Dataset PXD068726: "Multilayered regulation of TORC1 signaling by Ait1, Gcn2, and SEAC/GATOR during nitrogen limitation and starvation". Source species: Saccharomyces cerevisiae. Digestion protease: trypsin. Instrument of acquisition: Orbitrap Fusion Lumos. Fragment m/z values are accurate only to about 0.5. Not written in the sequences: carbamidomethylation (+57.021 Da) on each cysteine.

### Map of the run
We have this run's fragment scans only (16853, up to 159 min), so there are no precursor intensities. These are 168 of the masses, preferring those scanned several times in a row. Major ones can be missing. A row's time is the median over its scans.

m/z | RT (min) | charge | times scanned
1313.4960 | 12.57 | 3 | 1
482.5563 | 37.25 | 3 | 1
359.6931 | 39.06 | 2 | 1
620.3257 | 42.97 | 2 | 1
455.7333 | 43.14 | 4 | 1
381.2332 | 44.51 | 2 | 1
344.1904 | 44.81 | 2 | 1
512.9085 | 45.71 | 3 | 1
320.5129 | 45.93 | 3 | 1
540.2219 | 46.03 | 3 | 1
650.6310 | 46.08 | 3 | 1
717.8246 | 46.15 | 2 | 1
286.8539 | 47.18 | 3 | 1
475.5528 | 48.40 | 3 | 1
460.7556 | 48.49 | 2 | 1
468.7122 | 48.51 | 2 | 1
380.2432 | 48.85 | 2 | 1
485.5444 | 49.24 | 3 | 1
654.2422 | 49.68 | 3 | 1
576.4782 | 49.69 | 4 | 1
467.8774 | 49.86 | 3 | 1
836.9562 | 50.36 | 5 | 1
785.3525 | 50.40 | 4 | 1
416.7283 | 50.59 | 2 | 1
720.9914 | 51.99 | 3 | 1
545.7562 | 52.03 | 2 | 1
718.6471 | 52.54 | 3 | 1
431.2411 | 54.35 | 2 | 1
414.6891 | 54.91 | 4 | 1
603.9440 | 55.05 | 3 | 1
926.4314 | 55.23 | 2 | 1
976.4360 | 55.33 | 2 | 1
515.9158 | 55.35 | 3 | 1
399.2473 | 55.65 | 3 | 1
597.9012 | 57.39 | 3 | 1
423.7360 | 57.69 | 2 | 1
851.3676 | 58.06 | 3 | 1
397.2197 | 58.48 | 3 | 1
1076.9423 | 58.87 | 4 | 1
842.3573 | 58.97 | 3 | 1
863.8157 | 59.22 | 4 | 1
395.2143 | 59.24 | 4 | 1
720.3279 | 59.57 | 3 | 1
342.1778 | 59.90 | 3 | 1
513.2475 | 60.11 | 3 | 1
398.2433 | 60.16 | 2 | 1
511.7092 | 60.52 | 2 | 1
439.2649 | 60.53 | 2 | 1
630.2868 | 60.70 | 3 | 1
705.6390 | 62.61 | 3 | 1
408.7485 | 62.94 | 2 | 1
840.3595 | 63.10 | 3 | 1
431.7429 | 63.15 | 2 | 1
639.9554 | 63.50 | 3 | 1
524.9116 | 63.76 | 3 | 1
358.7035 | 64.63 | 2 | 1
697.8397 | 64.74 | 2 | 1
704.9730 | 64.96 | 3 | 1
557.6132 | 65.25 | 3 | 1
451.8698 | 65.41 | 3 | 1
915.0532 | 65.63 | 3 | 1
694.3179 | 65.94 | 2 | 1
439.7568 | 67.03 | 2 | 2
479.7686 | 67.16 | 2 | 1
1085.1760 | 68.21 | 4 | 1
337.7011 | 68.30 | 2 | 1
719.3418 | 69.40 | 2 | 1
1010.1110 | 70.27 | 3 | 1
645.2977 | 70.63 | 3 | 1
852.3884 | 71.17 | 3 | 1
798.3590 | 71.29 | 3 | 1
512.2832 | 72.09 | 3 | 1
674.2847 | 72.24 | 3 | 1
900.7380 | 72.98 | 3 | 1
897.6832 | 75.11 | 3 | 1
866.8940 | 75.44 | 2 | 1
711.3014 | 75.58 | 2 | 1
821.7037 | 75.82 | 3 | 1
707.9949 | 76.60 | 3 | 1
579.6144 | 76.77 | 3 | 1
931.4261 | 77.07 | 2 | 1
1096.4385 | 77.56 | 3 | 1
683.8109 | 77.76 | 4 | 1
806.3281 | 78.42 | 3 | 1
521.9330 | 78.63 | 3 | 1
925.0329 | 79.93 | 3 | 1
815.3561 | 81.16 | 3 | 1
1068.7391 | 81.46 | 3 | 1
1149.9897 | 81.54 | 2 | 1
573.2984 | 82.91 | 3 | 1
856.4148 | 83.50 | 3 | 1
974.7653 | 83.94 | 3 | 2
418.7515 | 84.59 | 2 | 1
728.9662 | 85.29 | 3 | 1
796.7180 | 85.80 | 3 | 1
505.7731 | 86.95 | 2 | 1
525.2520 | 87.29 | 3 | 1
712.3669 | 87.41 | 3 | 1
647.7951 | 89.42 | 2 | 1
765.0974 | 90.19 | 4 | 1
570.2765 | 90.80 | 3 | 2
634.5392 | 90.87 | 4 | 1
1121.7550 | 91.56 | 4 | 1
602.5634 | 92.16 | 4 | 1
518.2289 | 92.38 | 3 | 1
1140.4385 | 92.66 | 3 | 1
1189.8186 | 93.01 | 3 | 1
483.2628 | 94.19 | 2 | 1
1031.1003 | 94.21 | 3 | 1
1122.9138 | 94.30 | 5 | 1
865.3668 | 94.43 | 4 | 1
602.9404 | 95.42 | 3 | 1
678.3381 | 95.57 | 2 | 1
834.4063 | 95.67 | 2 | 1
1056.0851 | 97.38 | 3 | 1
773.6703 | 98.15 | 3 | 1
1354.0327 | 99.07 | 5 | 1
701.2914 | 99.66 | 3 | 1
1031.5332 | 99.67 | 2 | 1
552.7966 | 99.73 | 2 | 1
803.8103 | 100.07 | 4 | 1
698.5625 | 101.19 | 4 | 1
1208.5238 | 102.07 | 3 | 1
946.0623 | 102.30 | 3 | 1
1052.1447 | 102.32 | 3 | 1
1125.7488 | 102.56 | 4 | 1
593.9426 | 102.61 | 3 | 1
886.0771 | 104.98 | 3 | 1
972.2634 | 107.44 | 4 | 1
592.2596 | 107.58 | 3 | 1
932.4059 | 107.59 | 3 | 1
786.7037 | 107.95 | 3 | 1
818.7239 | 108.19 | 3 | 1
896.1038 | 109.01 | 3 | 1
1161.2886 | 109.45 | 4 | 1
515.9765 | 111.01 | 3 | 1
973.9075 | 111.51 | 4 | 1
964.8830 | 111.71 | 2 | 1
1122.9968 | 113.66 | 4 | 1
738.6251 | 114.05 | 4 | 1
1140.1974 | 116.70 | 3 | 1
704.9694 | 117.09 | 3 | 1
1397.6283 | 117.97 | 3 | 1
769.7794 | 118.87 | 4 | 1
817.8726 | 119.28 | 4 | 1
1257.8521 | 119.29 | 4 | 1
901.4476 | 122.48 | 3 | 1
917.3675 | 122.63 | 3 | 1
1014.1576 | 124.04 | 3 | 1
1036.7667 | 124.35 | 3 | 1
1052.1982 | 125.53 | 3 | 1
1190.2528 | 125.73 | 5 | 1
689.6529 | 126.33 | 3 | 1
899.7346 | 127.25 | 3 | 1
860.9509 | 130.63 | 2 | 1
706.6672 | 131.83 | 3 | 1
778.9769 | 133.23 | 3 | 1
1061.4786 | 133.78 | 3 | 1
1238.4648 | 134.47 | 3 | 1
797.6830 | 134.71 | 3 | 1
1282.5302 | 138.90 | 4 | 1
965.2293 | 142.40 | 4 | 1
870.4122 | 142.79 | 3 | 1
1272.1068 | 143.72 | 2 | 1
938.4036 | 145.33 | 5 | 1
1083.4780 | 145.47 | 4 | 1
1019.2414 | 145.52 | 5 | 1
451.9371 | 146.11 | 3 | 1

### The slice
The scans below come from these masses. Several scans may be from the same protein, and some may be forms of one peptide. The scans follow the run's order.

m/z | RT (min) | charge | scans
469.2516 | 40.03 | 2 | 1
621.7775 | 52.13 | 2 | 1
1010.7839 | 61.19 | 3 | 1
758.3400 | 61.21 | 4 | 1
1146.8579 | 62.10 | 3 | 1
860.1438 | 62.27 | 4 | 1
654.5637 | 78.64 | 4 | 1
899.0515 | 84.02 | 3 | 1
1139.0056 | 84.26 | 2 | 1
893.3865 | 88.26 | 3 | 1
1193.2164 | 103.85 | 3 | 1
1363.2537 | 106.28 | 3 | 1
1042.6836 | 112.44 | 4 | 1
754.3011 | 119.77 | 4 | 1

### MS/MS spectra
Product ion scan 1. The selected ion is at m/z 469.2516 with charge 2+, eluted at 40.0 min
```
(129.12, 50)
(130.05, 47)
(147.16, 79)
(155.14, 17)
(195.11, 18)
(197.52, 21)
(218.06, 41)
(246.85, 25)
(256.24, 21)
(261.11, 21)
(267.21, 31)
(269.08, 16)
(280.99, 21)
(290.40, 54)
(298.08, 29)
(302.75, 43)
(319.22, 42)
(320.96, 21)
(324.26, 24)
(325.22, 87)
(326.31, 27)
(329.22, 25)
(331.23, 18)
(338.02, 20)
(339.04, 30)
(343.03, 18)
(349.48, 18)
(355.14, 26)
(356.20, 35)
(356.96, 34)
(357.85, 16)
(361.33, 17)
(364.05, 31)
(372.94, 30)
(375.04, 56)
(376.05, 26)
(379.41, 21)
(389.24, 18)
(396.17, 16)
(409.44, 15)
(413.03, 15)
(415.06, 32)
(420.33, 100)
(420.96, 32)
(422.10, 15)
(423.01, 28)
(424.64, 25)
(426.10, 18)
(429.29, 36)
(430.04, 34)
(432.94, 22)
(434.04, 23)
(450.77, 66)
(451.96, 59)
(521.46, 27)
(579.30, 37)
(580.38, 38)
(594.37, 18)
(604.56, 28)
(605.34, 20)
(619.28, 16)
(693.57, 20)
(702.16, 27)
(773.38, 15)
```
Call: RVS[+79.9663]PVTAK
Conf.: 85%
Other candidates: none of these, 15%
Protein: Phosphate system positive regulatory protein PHO4 (PHO4, P07270)
Peak identities:
  147.16 y1
  218.06 y2
  319.22 y3
  256.24 b2
  423.01 b3
  619.28 b5
  325.22 b3-H3PO4
  521.46 b5-H3PO4
  773.38 b7-H2O
  129.12 a1 or y1-H2O
  420.33 precursor-H3PO4^2

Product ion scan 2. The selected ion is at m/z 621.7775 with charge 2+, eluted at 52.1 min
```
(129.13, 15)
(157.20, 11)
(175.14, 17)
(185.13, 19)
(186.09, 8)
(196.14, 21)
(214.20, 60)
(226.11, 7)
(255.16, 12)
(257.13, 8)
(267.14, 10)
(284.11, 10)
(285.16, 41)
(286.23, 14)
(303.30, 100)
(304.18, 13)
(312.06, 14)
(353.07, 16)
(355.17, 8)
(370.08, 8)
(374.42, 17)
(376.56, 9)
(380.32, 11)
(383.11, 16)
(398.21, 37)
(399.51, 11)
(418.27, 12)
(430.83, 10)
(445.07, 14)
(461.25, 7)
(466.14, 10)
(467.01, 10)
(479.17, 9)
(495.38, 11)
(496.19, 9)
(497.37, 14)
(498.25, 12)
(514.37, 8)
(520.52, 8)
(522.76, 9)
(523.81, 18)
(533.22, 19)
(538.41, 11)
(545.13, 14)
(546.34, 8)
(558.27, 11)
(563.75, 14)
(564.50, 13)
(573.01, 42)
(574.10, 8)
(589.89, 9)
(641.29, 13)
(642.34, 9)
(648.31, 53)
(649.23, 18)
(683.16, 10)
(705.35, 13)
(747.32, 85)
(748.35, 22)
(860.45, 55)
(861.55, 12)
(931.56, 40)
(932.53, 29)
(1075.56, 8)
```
Call: S[+79.9663]SGALVDDDKR
Conf.: 80%
Other candidates: SS[+79.9663]GALVDDDKR, 15%
Protein: Phosphate system positive regulatory protein PHO4 (PHO4, P07270)
Peak identities (best match):
  175.14 y1
  303.30 y2
  418.27 y3
  533.22 y4
  648.31 y5
  747.32 y6
  374.42 y6^2
  860.45 y7
  430.83 y7^2
  931.56 y8
  1075.56 y10
  538.41 y10^2
  255.16 b2
  312.06 b3
  383.11 b4
  214.20 b3-H3PO4
  285.16 b4-H3PO4
  398.21 b5-H3PO4
  497.37 b6-H3PO4
  284.11 a3
  355.17 a4
  157.20 y1-H2O or b2-H3PO4
  573.01 precursor-H3PO4^2
  649.23 y5 M+1
  748.35 y6 M+1
  861.55 y7 M+1
  932.53 y8 M+1

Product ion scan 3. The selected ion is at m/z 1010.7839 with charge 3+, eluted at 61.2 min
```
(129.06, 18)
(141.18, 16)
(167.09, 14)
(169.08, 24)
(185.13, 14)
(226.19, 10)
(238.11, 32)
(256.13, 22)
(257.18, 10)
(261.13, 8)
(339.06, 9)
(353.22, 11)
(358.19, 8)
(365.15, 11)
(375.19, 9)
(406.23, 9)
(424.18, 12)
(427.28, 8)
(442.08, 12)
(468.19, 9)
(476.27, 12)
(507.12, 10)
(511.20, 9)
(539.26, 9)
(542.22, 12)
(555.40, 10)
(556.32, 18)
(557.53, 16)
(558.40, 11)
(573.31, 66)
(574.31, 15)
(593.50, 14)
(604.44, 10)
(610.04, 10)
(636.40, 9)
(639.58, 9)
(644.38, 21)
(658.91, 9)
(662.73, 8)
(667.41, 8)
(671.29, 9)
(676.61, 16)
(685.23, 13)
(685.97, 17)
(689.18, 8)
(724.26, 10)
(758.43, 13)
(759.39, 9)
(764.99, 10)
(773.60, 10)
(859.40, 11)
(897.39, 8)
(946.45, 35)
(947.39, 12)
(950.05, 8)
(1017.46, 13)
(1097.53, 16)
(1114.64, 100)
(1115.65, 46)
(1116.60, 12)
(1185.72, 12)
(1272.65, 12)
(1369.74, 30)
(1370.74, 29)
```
Call: ANKKS[+79.9663]SETS[+79.9663]PDSTPAPSAPASTNAPTNNK
Conf.: 30%
Other candidates: ANKKSS[+79.9663]ETS[+79.9663]PDSTPAPSAPASTNAPTNNK, 15%; ANKKSSET[+79.9663]S[+79.9663]PDSTPAPSAPASTNAPTNNK, 10%; ANKKS[+79.9663]S[+79.9663]ETSPDSTPAPSAPASTNAPTNNK, 5%; none of these, 40%
Protein: Eukaryotic translation initiation factor 2A (YGR054W, P53235), if the peptide is right
Peak identities (best match):
  261.13 y2
  375.19 y3
  476.27 y4
  573.31 y5
  644.38 y6
  758.43 y7
  859.40 y8
  946.45 y9
  1017.46 y10
  1114.64 y11
  1185.72 y12
  593.50 y12^2
  1272.65 y13
  1369.74 y14
  685.23 y14^2
  358.19 y3-NH3
  556.32 y5-NH3
  1097.53 y11-NH3
  169.08 b2-NH3
  256.13 b5-H3PO4^2
  604.44 b11-H3PO4^2
  950.05 b18-H2O^2
  574.31 y5 M+1
  947.39 y9 M+1
  1115.65 y11 M+1
  1370.74 y14 M+1

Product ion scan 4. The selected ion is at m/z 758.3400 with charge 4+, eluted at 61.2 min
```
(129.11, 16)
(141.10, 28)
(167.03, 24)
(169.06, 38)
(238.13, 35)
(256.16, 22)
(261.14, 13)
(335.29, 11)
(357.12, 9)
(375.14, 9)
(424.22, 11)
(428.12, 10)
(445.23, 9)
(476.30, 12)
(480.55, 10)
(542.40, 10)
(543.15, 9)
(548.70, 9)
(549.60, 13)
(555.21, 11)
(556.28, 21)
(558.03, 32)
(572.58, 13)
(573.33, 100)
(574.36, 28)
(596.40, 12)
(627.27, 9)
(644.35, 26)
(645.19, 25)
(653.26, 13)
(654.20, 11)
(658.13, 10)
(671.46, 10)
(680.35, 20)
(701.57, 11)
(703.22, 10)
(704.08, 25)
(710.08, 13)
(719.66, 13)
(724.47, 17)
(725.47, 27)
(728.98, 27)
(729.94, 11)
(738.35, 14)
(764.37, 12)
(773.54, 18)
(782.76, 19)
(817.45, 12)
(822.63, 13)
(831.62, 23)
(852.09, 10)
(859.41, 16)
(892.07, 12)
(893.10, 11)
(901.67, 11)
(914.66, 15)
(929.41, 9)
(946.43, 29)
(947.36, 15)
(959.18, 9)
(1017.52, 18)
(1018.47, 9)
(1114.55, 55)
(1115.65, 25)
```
Call: ANKKS[+79.9663]SETS[+79.9663]PDSTPAPSAPASTNAPTNNK
Conf.: 15%
Other candidates: ANKKSSETS[+79.9663]PDST[+79.9663]PAPSAPASTNAPTNNK, 10%; ANKKSS[+79.9663]ETS[+79.9663]PDSTPAPSAPASTNAPTNNK, 10%; ANKKSSETS[+79.9663]PDSTPAPS[+79.9663]APASTNAPTNNK, 5%; none of these, 60%
Protein: Eukaryotic translation initiation factor 2A (YGR054W, P53235), if the peptide is right
Peak identities (best match):
  261.14 y2
  375.14 y3
  476.30 y4
  573.33 y5
  644.35 y6
  859.41 y8
  946.43 y9
  1017.52 y10
  1114.55 y11
  558.03 y11^2
  653.26 b11^2
  831.62 b15^2
  959.18 b18^2
  129.11 y1-H2O
  556.28 y5-NH3
  627.27 y6-NH3
  169.06 b2-NH3
  256.16 b5-H3PO4^2
  574.36 y5 M+1
  947.36 y9 M+1
  1018.47 y10 M+1
  1115.65 y11 M+1

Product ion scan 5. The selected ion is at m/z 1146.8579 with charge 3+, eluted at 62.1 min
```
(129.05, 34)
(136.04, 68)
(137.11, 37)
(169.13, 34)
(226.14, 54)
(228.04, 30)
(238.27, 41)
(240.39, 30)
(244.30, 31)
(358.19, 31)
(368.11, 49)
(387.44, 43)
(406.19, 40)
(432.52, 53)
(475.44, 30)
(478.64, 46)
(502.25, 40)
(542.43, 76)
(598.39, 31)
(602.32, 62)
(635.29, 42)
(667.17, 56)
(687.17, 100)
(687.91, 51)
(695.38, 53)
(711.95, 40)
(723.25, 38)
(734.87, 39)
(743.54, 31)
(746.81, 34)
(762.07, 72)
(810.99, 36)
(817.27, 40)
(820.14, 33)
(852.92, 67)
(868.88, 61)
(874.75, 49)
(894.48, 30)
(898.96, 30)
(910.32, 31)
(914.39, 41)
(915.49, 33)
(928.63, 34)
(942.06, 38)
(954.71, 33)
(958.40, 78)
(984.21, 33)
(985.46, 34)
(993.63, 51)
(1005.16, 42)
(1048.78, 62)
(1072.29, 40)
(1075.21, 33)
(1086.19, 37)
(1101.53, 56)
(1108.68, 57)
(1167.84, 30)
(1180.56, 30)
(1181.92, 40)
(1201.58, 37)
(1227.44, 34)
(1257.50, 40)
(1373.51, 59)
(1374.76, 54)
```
Call: no reliable match

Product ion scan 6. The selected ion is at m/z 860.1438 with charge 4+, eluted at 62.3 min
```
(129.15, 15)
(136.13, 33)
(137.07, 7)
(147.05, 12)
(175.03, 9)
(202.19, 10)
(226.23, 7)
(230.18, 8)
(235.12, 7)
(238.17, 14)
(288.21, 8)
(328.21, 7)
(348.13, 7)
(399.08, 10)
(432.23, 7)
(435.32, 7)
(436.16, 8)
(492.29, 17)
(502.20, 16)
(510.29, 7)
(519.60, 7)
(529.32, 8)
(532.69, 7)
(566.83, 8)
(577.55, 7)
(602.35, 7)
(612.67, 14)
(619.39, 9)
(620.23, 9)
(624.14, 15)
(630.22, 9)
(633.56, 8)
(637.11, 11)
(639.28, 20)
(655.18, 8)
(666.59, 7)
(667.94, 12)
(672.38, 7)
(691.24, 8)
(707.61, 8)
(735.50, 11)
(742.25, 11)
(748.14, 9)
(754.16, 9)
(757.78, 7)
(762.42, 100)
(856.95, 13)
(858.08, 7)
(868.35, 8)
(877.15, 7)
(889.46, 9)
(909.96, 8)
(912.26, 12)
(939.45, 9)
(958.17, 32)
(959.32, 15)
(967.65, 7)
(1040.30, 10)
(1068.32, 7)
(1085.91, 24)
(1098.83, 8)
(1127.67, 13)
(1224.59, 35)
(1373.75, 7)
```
Call: KSSETS[+79.9663]PDSTPAPSAPASTNAPTNNKETSPEEK
Conf.: 30%
Other candidates: KSSETSPDST[+79.9663]PAPSAPASTNAPTNNKETSPEEK, 30%; KSSET[+79.9663]SPDSTPAPSAPASTNAPTNNKETSPEEK, 10%; KSSETSPDS[+79.9663]TPAPSAPASTNAPTNNKETSPEEK, 10%; none of these, 20%
Protein: Eukaryotic translation initiation factor 2A (YGR054W, P53235), if the peptide is right
Peak identities (best match):
  147.05 y1
  502.20 y4
  1373.75 y12
  958.17 y18^2
  1085.91 y21^2
  432.23 b4
  399.08 b7^2
  912.26 b8
  762.42 b15^2
  129.15 y1-H2O
  602.35 b6-H3PO4
  639.28 y18^3 or y11^2

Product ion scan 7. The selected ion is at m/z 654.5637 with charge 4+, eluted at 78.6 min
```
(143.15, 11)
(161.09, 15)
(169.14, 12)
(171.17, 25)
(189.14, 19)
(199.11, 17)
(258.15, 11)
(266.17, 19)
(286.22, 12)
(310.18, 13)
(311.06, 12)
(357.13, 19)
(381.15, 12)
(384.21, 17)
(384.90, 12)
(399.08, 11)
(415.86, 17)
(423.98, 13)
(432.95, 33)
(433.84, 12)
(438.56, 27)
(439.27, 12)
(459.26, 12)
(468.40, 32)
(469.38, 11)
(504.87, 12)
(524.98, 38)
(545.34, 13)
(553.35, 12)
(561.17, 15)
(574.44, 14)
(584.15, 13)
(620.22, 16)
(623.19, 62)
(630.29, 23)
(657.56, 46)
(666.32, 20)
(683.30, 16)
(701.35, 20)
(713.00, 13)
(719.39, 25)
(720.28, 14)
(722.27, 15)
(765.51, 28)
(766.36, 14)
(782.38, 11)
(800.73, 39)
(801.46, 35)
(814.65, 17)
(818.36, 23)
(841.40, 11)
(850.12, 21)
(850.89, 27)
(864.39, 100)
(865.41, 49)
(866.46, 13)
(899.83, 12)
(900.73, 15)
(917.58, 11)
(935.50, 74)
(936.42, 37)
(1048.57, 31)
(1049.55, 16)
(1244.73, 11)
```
Call: TSSSAEGVVVASES[+79.9663]PVIAPHGSSHSR
Conf.: 70%
Other candidates: TSSSAEGVVVAS[+79.9663]ESPVIAPHGSSHSR, 30%
Protein: Phosphate system positive regulatory protein PHO4 (PHO4, P07270)
Peak identities (best match):
  630.29 y6
  384.21 y7^2
  864.39 y8
  432.95 y8^2
  935.50 y9
  468.40 y9^2
  1048.57 y10
  524.98 y10^2
  574.44 y11^2
  1244.73 y12
  623.19 y12^2
  850.12 y16^2
  666.32 y19^3
  189.14 b2
  620.22 b7
  719.39 b8
  818.36 b9
  917.58 b10
  657.56 y13-H3PO4^2
  765.51 y15-H3PO4^2
  171.17 b2-H2O
  258.15 b3-H2O
  545.34 b6-H2O
  701.35 b8-H2O
  161.09 a2
  814.65 y15^2 or b25^3
  720.28 b8 M+1
  865.41 y8 M+1
  936.42 y9 M+1
  1049.55 y10 M+1

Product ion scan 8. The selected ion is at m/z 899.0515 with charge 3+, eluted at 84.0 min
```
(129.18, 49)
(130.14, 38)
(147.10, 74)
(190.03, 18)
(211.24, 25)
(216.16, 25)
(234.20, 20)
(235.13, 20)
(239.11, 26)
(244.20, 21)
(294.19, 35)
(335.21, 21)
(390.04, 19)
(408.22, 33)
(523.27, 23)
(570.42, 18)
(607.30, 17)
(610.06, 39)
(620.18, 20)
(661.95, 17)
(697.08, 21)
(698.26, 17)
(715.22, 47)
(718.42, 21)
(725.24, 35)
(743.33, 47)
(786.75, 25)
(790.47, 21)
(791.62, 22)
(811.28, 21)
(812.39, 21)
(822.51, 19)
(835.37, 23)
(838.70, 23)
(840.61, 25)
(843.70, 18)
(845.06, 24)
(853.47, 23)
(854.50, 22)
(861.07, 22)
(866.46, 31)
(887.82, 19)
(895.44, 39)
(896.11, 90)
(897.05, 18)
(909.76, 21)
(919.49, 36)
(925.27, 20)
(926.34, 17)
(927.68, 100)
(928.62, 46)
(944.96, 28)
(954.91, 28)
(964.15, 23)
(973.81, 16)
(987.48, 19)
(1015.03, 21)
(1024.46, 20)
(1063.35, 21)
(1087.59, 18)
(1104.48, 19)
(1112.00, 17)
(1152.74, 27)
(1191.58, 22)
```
Call: SSNTDTHPLM[+15.9949]YDNRLS[+79.9663]QDDNFK selected as M+1
Conf.: 55%
Other candidates: SSNTDTHPLM[+15.9949]Y[+79.9663]DNRLSQDDNFK selected as M+1, 15%; S[+79.9663]SNTDTHPLM[+15.9949]YDNRLSQDDNFK selected as M+1, 5%; SSNTDT[+79.9663]HPLM[+15.9949]YDNRLSQDDNFK selected as M+1, 5%; none of these, 20%
Protein: Phospholipid-transporting ATPase NEO1 (NEO1, P40527), if the peptide is right
Peak identities (best match):
  147.10 y1
  294.19 y2
  408.22 y3
  523.27 y4
  743.33 b7
  129.18 y1-H2O
  835.37 y7-H3PO4
  610.06 y10-H3PO4^2
  822.51 y13-H3PO4^2
  812.39 a8
  927.68 y14^2 or y15-H3PO4^2
  1104.48 y9-H3PO4 or y18-H3PO4^2
  866.46 precursor-H3PO4^3

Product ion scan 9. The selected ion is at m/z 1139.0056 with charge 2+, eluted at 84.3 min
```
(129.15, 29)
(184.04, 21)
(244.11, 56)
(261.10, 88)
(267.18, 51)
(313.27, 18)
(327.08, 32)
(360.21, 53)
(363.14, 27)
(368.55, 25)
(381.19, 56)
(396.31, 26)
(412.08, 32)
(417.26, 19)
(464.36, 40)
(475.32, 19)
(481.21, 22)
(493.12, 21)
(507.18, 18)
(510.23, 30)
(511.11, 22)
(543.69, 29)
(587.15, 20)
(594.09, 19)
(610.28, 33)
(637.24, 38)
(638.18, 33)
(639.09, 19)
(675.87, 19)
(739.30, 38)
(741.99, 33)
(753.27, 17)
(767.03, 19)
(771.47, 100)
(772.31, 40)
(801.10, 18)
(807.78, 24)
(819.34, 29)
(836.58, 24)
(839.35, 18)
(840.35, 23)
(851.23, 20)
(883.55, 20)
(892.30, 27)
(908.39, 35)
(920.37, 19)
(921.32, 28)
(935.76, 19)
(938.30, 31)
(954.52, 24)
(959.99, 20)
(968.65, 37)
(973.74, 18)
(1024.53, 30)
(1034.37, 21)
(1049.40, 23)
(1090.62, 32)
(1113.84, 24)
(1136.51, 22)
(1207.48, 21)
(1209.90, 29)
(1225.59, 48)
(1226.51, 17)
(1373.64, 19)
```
Call: unassigned

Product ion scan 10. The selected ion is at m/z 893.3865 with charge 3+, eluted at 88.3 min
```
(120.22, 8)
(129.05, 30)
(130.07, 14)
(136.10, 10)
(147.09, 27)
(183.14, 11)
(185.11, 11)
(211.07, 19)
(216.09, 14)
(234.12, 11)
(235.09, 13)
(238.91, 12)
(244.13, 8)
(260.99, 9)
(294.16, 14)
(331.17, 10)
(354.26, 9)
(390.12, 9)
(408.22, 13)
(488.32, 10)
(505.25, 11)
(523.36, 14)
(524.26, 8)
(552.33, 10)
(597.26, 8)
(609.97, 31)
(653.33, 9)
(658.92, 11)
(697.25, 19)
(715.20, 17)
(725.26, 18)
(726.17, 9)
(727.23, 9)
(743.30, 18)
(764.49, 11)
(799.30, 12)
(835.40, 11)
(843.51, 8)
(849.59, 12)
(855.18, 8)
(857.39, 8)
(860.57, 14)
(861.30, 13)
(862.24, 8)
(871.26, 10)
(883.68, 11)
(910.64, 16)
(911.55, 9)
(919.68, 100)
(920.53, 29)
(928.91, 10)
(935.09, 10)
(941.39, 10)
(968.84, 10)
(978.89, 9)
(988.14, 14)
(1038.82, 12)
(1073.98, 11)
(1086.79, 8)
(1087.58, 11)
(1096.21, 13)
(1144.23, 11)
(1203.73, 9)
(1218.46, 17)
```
Call: SSNTDTHPLMYDNRLS[+79.9663]QDDNFK
Conf.: 99%
Protein: Phospholipid-transporting ATPase NEO1 (NEO1, P40527)
Peak identities:
  147.09 y1
  294.16 y2
  408.22 y3
  523.36 y4
  658.92 y10^2
  1087.58 y17^2
  390.12 b4
  743.30 b7
  835.40 y7-H3PO4
  609.97 y10-H3PO4^2
  988.14 y16-H3PO4^2
  1096.21 y18-H3PO4^2
  1203.73 y20-H3PO4^2
  1144.23 b20-H3PO4^2
  505.25 b5 or y4-H2O
  919.68 y15-H3PO4^2 or y14^2
  120.22 immonium F
  136.10 immonium Y

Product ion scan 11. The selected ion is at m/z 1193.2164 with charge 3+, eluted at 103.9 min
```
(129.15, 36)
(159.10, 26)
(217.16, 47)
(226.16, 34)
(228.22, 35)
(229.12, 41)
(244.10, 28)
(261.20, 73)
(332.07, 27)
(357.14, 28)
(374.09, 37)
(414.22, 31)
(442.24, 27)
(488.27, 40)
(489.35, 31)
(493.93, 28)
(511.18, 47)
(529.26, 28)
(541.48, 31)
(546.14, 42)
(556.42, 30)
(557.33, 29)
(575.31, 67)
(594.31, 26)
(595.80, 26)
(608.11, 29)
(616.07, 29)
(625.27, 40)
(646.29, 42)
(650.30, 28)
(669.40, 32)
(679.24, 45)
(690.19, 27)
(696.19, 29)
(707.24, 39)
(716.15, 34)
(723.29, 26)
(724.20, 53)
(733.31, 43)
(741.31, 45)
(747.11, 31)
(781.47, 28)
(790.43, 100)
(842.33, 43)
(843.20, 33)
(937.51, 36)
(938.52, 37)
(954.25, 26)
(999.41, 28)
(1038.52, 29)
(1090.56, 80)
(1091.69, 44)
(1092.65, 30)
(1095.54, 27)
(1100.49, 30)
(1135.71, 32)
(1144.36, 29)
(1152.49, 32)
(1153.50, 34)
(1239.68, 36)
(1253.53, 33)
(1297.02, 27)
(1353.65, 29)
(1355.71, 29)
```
Call: ANNNNNVGSSAFGTTNNQSPFSGGSGGTFGSASNLNK selected as M+1
Conf.: 90%
Protein: Nucleoporin NUP42 (NUP42, P49686)
Peak identities:
  261.20 y2
  374.09 y3
  488.27 y4
  575.31 y5
  646.29 y6
  733.31 y7
  790.43 y8
  937.51 y9
  1038.52 y10
  1095.54 y11
  1152.49 y12
  1239.68 y13
  1353.65 y15
  414.22 b4
  741.31 b7
  595.80 b12^2
  129.15 y1-H2O
  244.10 y2-NH3
  357.14 y3-NH3
  511.18 b5-NH3
  625.27 b6-NH3
  723.29 b7-H2O

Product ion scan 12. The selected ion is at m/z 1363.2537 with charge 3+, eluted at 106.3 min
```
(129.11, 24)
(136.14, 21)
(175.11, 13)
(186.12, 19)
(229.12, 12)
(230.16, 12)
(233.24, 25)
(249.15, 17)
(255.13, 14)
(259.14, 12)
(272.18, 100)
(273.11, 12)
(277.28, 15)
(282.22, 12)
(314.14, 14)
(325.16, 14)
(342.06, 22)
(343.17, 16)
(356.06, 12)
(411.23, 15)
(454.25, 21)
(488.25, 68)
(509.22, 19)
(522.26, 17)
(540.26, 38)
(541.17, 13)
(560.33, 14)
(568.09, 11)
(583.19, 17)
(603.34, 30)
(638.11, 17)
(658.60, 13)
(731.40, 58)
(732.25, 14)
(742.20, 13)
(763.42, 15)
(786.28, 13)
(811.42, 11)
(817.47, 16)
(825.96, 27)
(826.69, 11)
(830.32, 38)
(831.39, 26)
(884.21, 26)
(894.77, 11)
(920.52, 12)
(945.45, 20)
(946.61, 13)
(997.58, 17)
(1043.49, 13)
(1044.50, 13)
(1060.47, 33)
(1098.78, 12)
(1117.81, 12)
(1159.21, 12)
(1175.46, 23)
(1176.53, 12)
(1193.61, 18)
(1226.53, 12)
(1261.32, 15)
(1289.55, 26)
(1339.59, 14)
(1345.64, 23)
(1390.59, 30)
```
Call: IYGKPVQEEDADIDNLPS[+79.9663]DEEPYTNDDDVQDSEPR
Conf.: 95%
Protein: Ribosome biogenesis protein BMS1 (BMS1, Q08965)
Peak identities:
  175.11 y1
  272.18 y2
  488.25 y4
  603.34 y5
  731.40 y6
  830.32 y7
  945.45 y8
  1060.47 y9
  1175.46 y10
  1289.55 y11
  1390.59 y12
  825.96 y14^2
  277.28 b2
  1345.64 b12
  255.13 y2-NH3
  1043.49 y9-NH3
  259.14 b2-H2O
  249.15 a2
  136.14 immonium Y
  732.25 y6 M+1
  831.39 y7 M+1
  946.61 y8 M+1
  1176.53 y10 M+1

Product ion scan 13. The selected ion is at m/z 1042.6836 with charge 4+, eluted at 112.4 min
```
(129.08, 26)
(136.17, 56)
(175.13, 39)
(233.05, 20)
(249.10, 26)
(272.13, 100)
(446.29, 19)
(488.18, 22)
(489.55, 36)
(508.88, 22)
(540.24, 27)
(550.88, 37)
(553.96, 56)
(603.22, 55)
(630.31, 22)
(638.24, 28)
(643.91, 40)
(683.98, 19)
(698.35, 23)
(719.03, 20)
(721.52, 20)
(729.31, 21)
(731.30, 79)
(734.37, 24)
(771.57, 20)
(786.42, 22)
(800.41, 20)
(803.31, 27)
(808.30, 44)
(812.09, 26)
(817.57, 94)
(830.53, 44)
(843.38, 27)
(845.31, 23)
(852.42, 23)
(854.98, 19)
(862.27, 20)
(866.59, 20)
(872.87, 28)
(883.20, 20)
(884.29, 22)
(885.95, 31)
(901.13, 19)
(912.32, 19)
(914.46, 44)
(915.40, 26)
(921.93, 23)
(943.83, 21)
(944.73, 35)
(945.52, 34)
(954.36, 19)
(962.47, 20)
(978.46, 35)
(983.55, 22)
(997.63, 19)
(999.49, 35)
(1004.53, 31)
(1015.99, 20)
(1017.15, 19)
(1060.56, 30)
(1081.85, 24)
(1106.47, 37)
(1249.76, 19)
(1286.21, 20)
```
Call: IYGKPVQEEDADIDNLPSDEEPY[+79.9663]T[+79.9663]NDDDVQDSEPR
Conf.: 25%
Other candidates: IY[+79.9663]GKPVQEEDADIDNLPSDEEPY[+79.9663]TNDDDVQDSEPR, 20%; IYGKPVQEEDADIDNLPS[+79.9663]DEEPY[+79.9663]TNDDDVQDSEPR, 15%; IY[+79.9663]GKPVQEEDADIDNLPS[+79.9663]DEEPYTNDDDVQDSEPR, 10%; none of these, 30%
Protein: Ribosome biogenesis protein BMS1 (BMS1, Q08965), if the peptide is right
Peak identities (best match):
  175.13 y1
  272.13 y2
  488.18 y4
  603.22 y5
  731.30 y6
  830.53 y7
  1060.56 y9
  786.42 b7
  901.13 b16^2
  808.30 y13-H3PO4^2
  249.10 a2
  136.17 immonium Y

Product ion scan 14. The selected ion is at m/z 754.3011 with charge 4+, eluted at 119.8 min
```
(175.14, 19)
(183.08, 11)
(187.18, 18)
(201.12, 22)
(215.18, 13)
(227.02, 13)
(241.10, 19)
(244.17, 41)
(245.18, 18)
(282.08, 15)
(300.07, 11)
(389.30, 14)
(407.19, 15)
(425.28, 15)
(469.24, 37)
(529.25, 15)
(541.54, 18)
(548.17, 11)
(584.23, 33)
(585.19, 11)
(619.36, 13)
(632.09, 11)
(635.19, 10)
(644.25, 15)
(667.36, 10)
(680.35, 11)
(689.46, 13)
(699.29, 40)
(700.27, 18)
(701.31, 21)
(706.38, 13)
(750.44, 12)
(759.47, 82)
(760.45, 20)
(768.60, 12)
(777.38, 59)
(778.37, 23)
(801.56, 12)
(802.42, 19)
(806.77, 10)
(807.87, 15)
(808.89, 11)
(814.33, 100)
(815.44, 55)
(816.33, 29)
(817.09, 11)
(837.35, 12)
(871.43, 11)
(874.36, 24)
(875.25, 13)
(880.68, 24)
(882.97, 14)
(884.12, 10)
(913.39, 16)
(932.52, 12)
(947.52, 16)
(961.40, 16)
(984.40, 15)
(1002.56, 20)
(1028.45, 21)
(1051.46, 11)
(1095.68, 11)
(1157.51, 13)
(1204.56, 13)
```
Call: WRGEDDDSKDES[+79.9663]DIEEDVDDDFFR
Conf.: 90%
Other candidates: WRGEDDDS[+79.9663]KDESDIEEDVDDDFFR, 10%
Protein: Ribosome biogenesis protein BMS1 (BMS1, Q08965)
Peak identities (best match):
  175.14 y1
  469.24 y3
  584.23 y4
  699.29 y5
  814.33 y6
  913.39 y7
  1028.45 y8
  1157.51 y9
  529.25 b4
  644.25 b5
  874.36 b7
  961.40 b8
  1204.56 b10
  667.36 b11^2
  1051.46 b17^2
  759.47 b13-H3PO4^2
  1002.56 b17-H3PO4^2
  585.19 y4 M+1
  700.27 y5 M+1
  815.44 y6 M+1
  875.25 b7 M+1

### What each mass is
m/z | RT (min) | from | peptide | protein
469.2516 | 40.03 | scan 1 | RVS[+79.9663]PVTAK | PHO4
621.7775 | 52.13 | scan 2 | S[+79.9663]SGALVDDDKR (site uncertain) | PHO4
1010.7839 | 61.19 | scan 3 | ANKKS[+79.9663]SETS[+79.9663]PDSTPAPSAPASTNAPTNNK (only a guess) | YGR054W, if the peptide is right
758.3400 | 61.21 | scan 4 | ANKKS[+79.9663]SETS[+79.9663]PDSTPAPSAPASTNAPTNNK (only a guess) | YGR054W, if the peptide is right
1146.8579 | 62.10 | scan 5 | unlabelled | -
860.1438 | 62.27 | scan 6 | KSSETS[+79.9663]PDSTPAPSAPASTNAPTNNKETSPEEK (only a guess) | YGR054W, if the peptide is right
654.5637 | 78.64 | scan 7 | TSSSAEGVVVASES[+79.9663]PVIAPHGSSHSR (site uncertain) | PHO4
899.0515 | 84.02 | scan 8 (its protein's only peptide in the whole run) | SSNTDTHPLM[+15.9949]YDNRLS[+79.9663]QDDNFK selected as M+1 (uncertain) | NEO1, if the peptide is right (rests on one peptide)
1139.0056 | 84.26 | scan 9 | unlabelled | -
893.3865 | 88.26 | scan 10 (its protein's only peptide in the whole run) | SSNTDTHPLMYDNRLS[+79.9663]QDDNFK | NEO1 (rests on one peptide)
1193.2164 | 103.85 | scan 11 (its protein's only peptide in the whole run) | ANNNNNVGSSAFGTTNNQSPFSGGSGGTFGSASNLNK selected as M+1 | NUP42 (rests on one peptide)
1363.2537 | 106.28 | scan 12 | IYGKPVQEEDADIDNLPS[+79.9663]DEEPYTNDDDVQDSEPR | BMS1
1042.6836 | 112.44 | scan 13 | IYGKPVQEEDADIDNLPSDEEPY[+79.9663]T[+79.9663]NDDDVQDSEPR (only a guess) | BMS1, if the peptide is right
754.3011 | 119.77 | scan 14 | WRGEDDDSKDES[+79.9663]DIEEDVDDDFFR (site uncertain) | BMS1

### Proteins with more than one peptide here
- Scans 1, 2 and 7: 3 peptides of Phosphate system positive regulatory protein PHO4 (PHO4, P07270). These scans cover residues 202-235 and 242-252 of its 312 residues.
- Scans 12 and 14: 2 peptides of Ribosome biogenesis protein BMS1 (BMS1, Q08965). These scans cover residues 461-495 and 567-590 of its 1183 residues. Scan 13 may belong here too.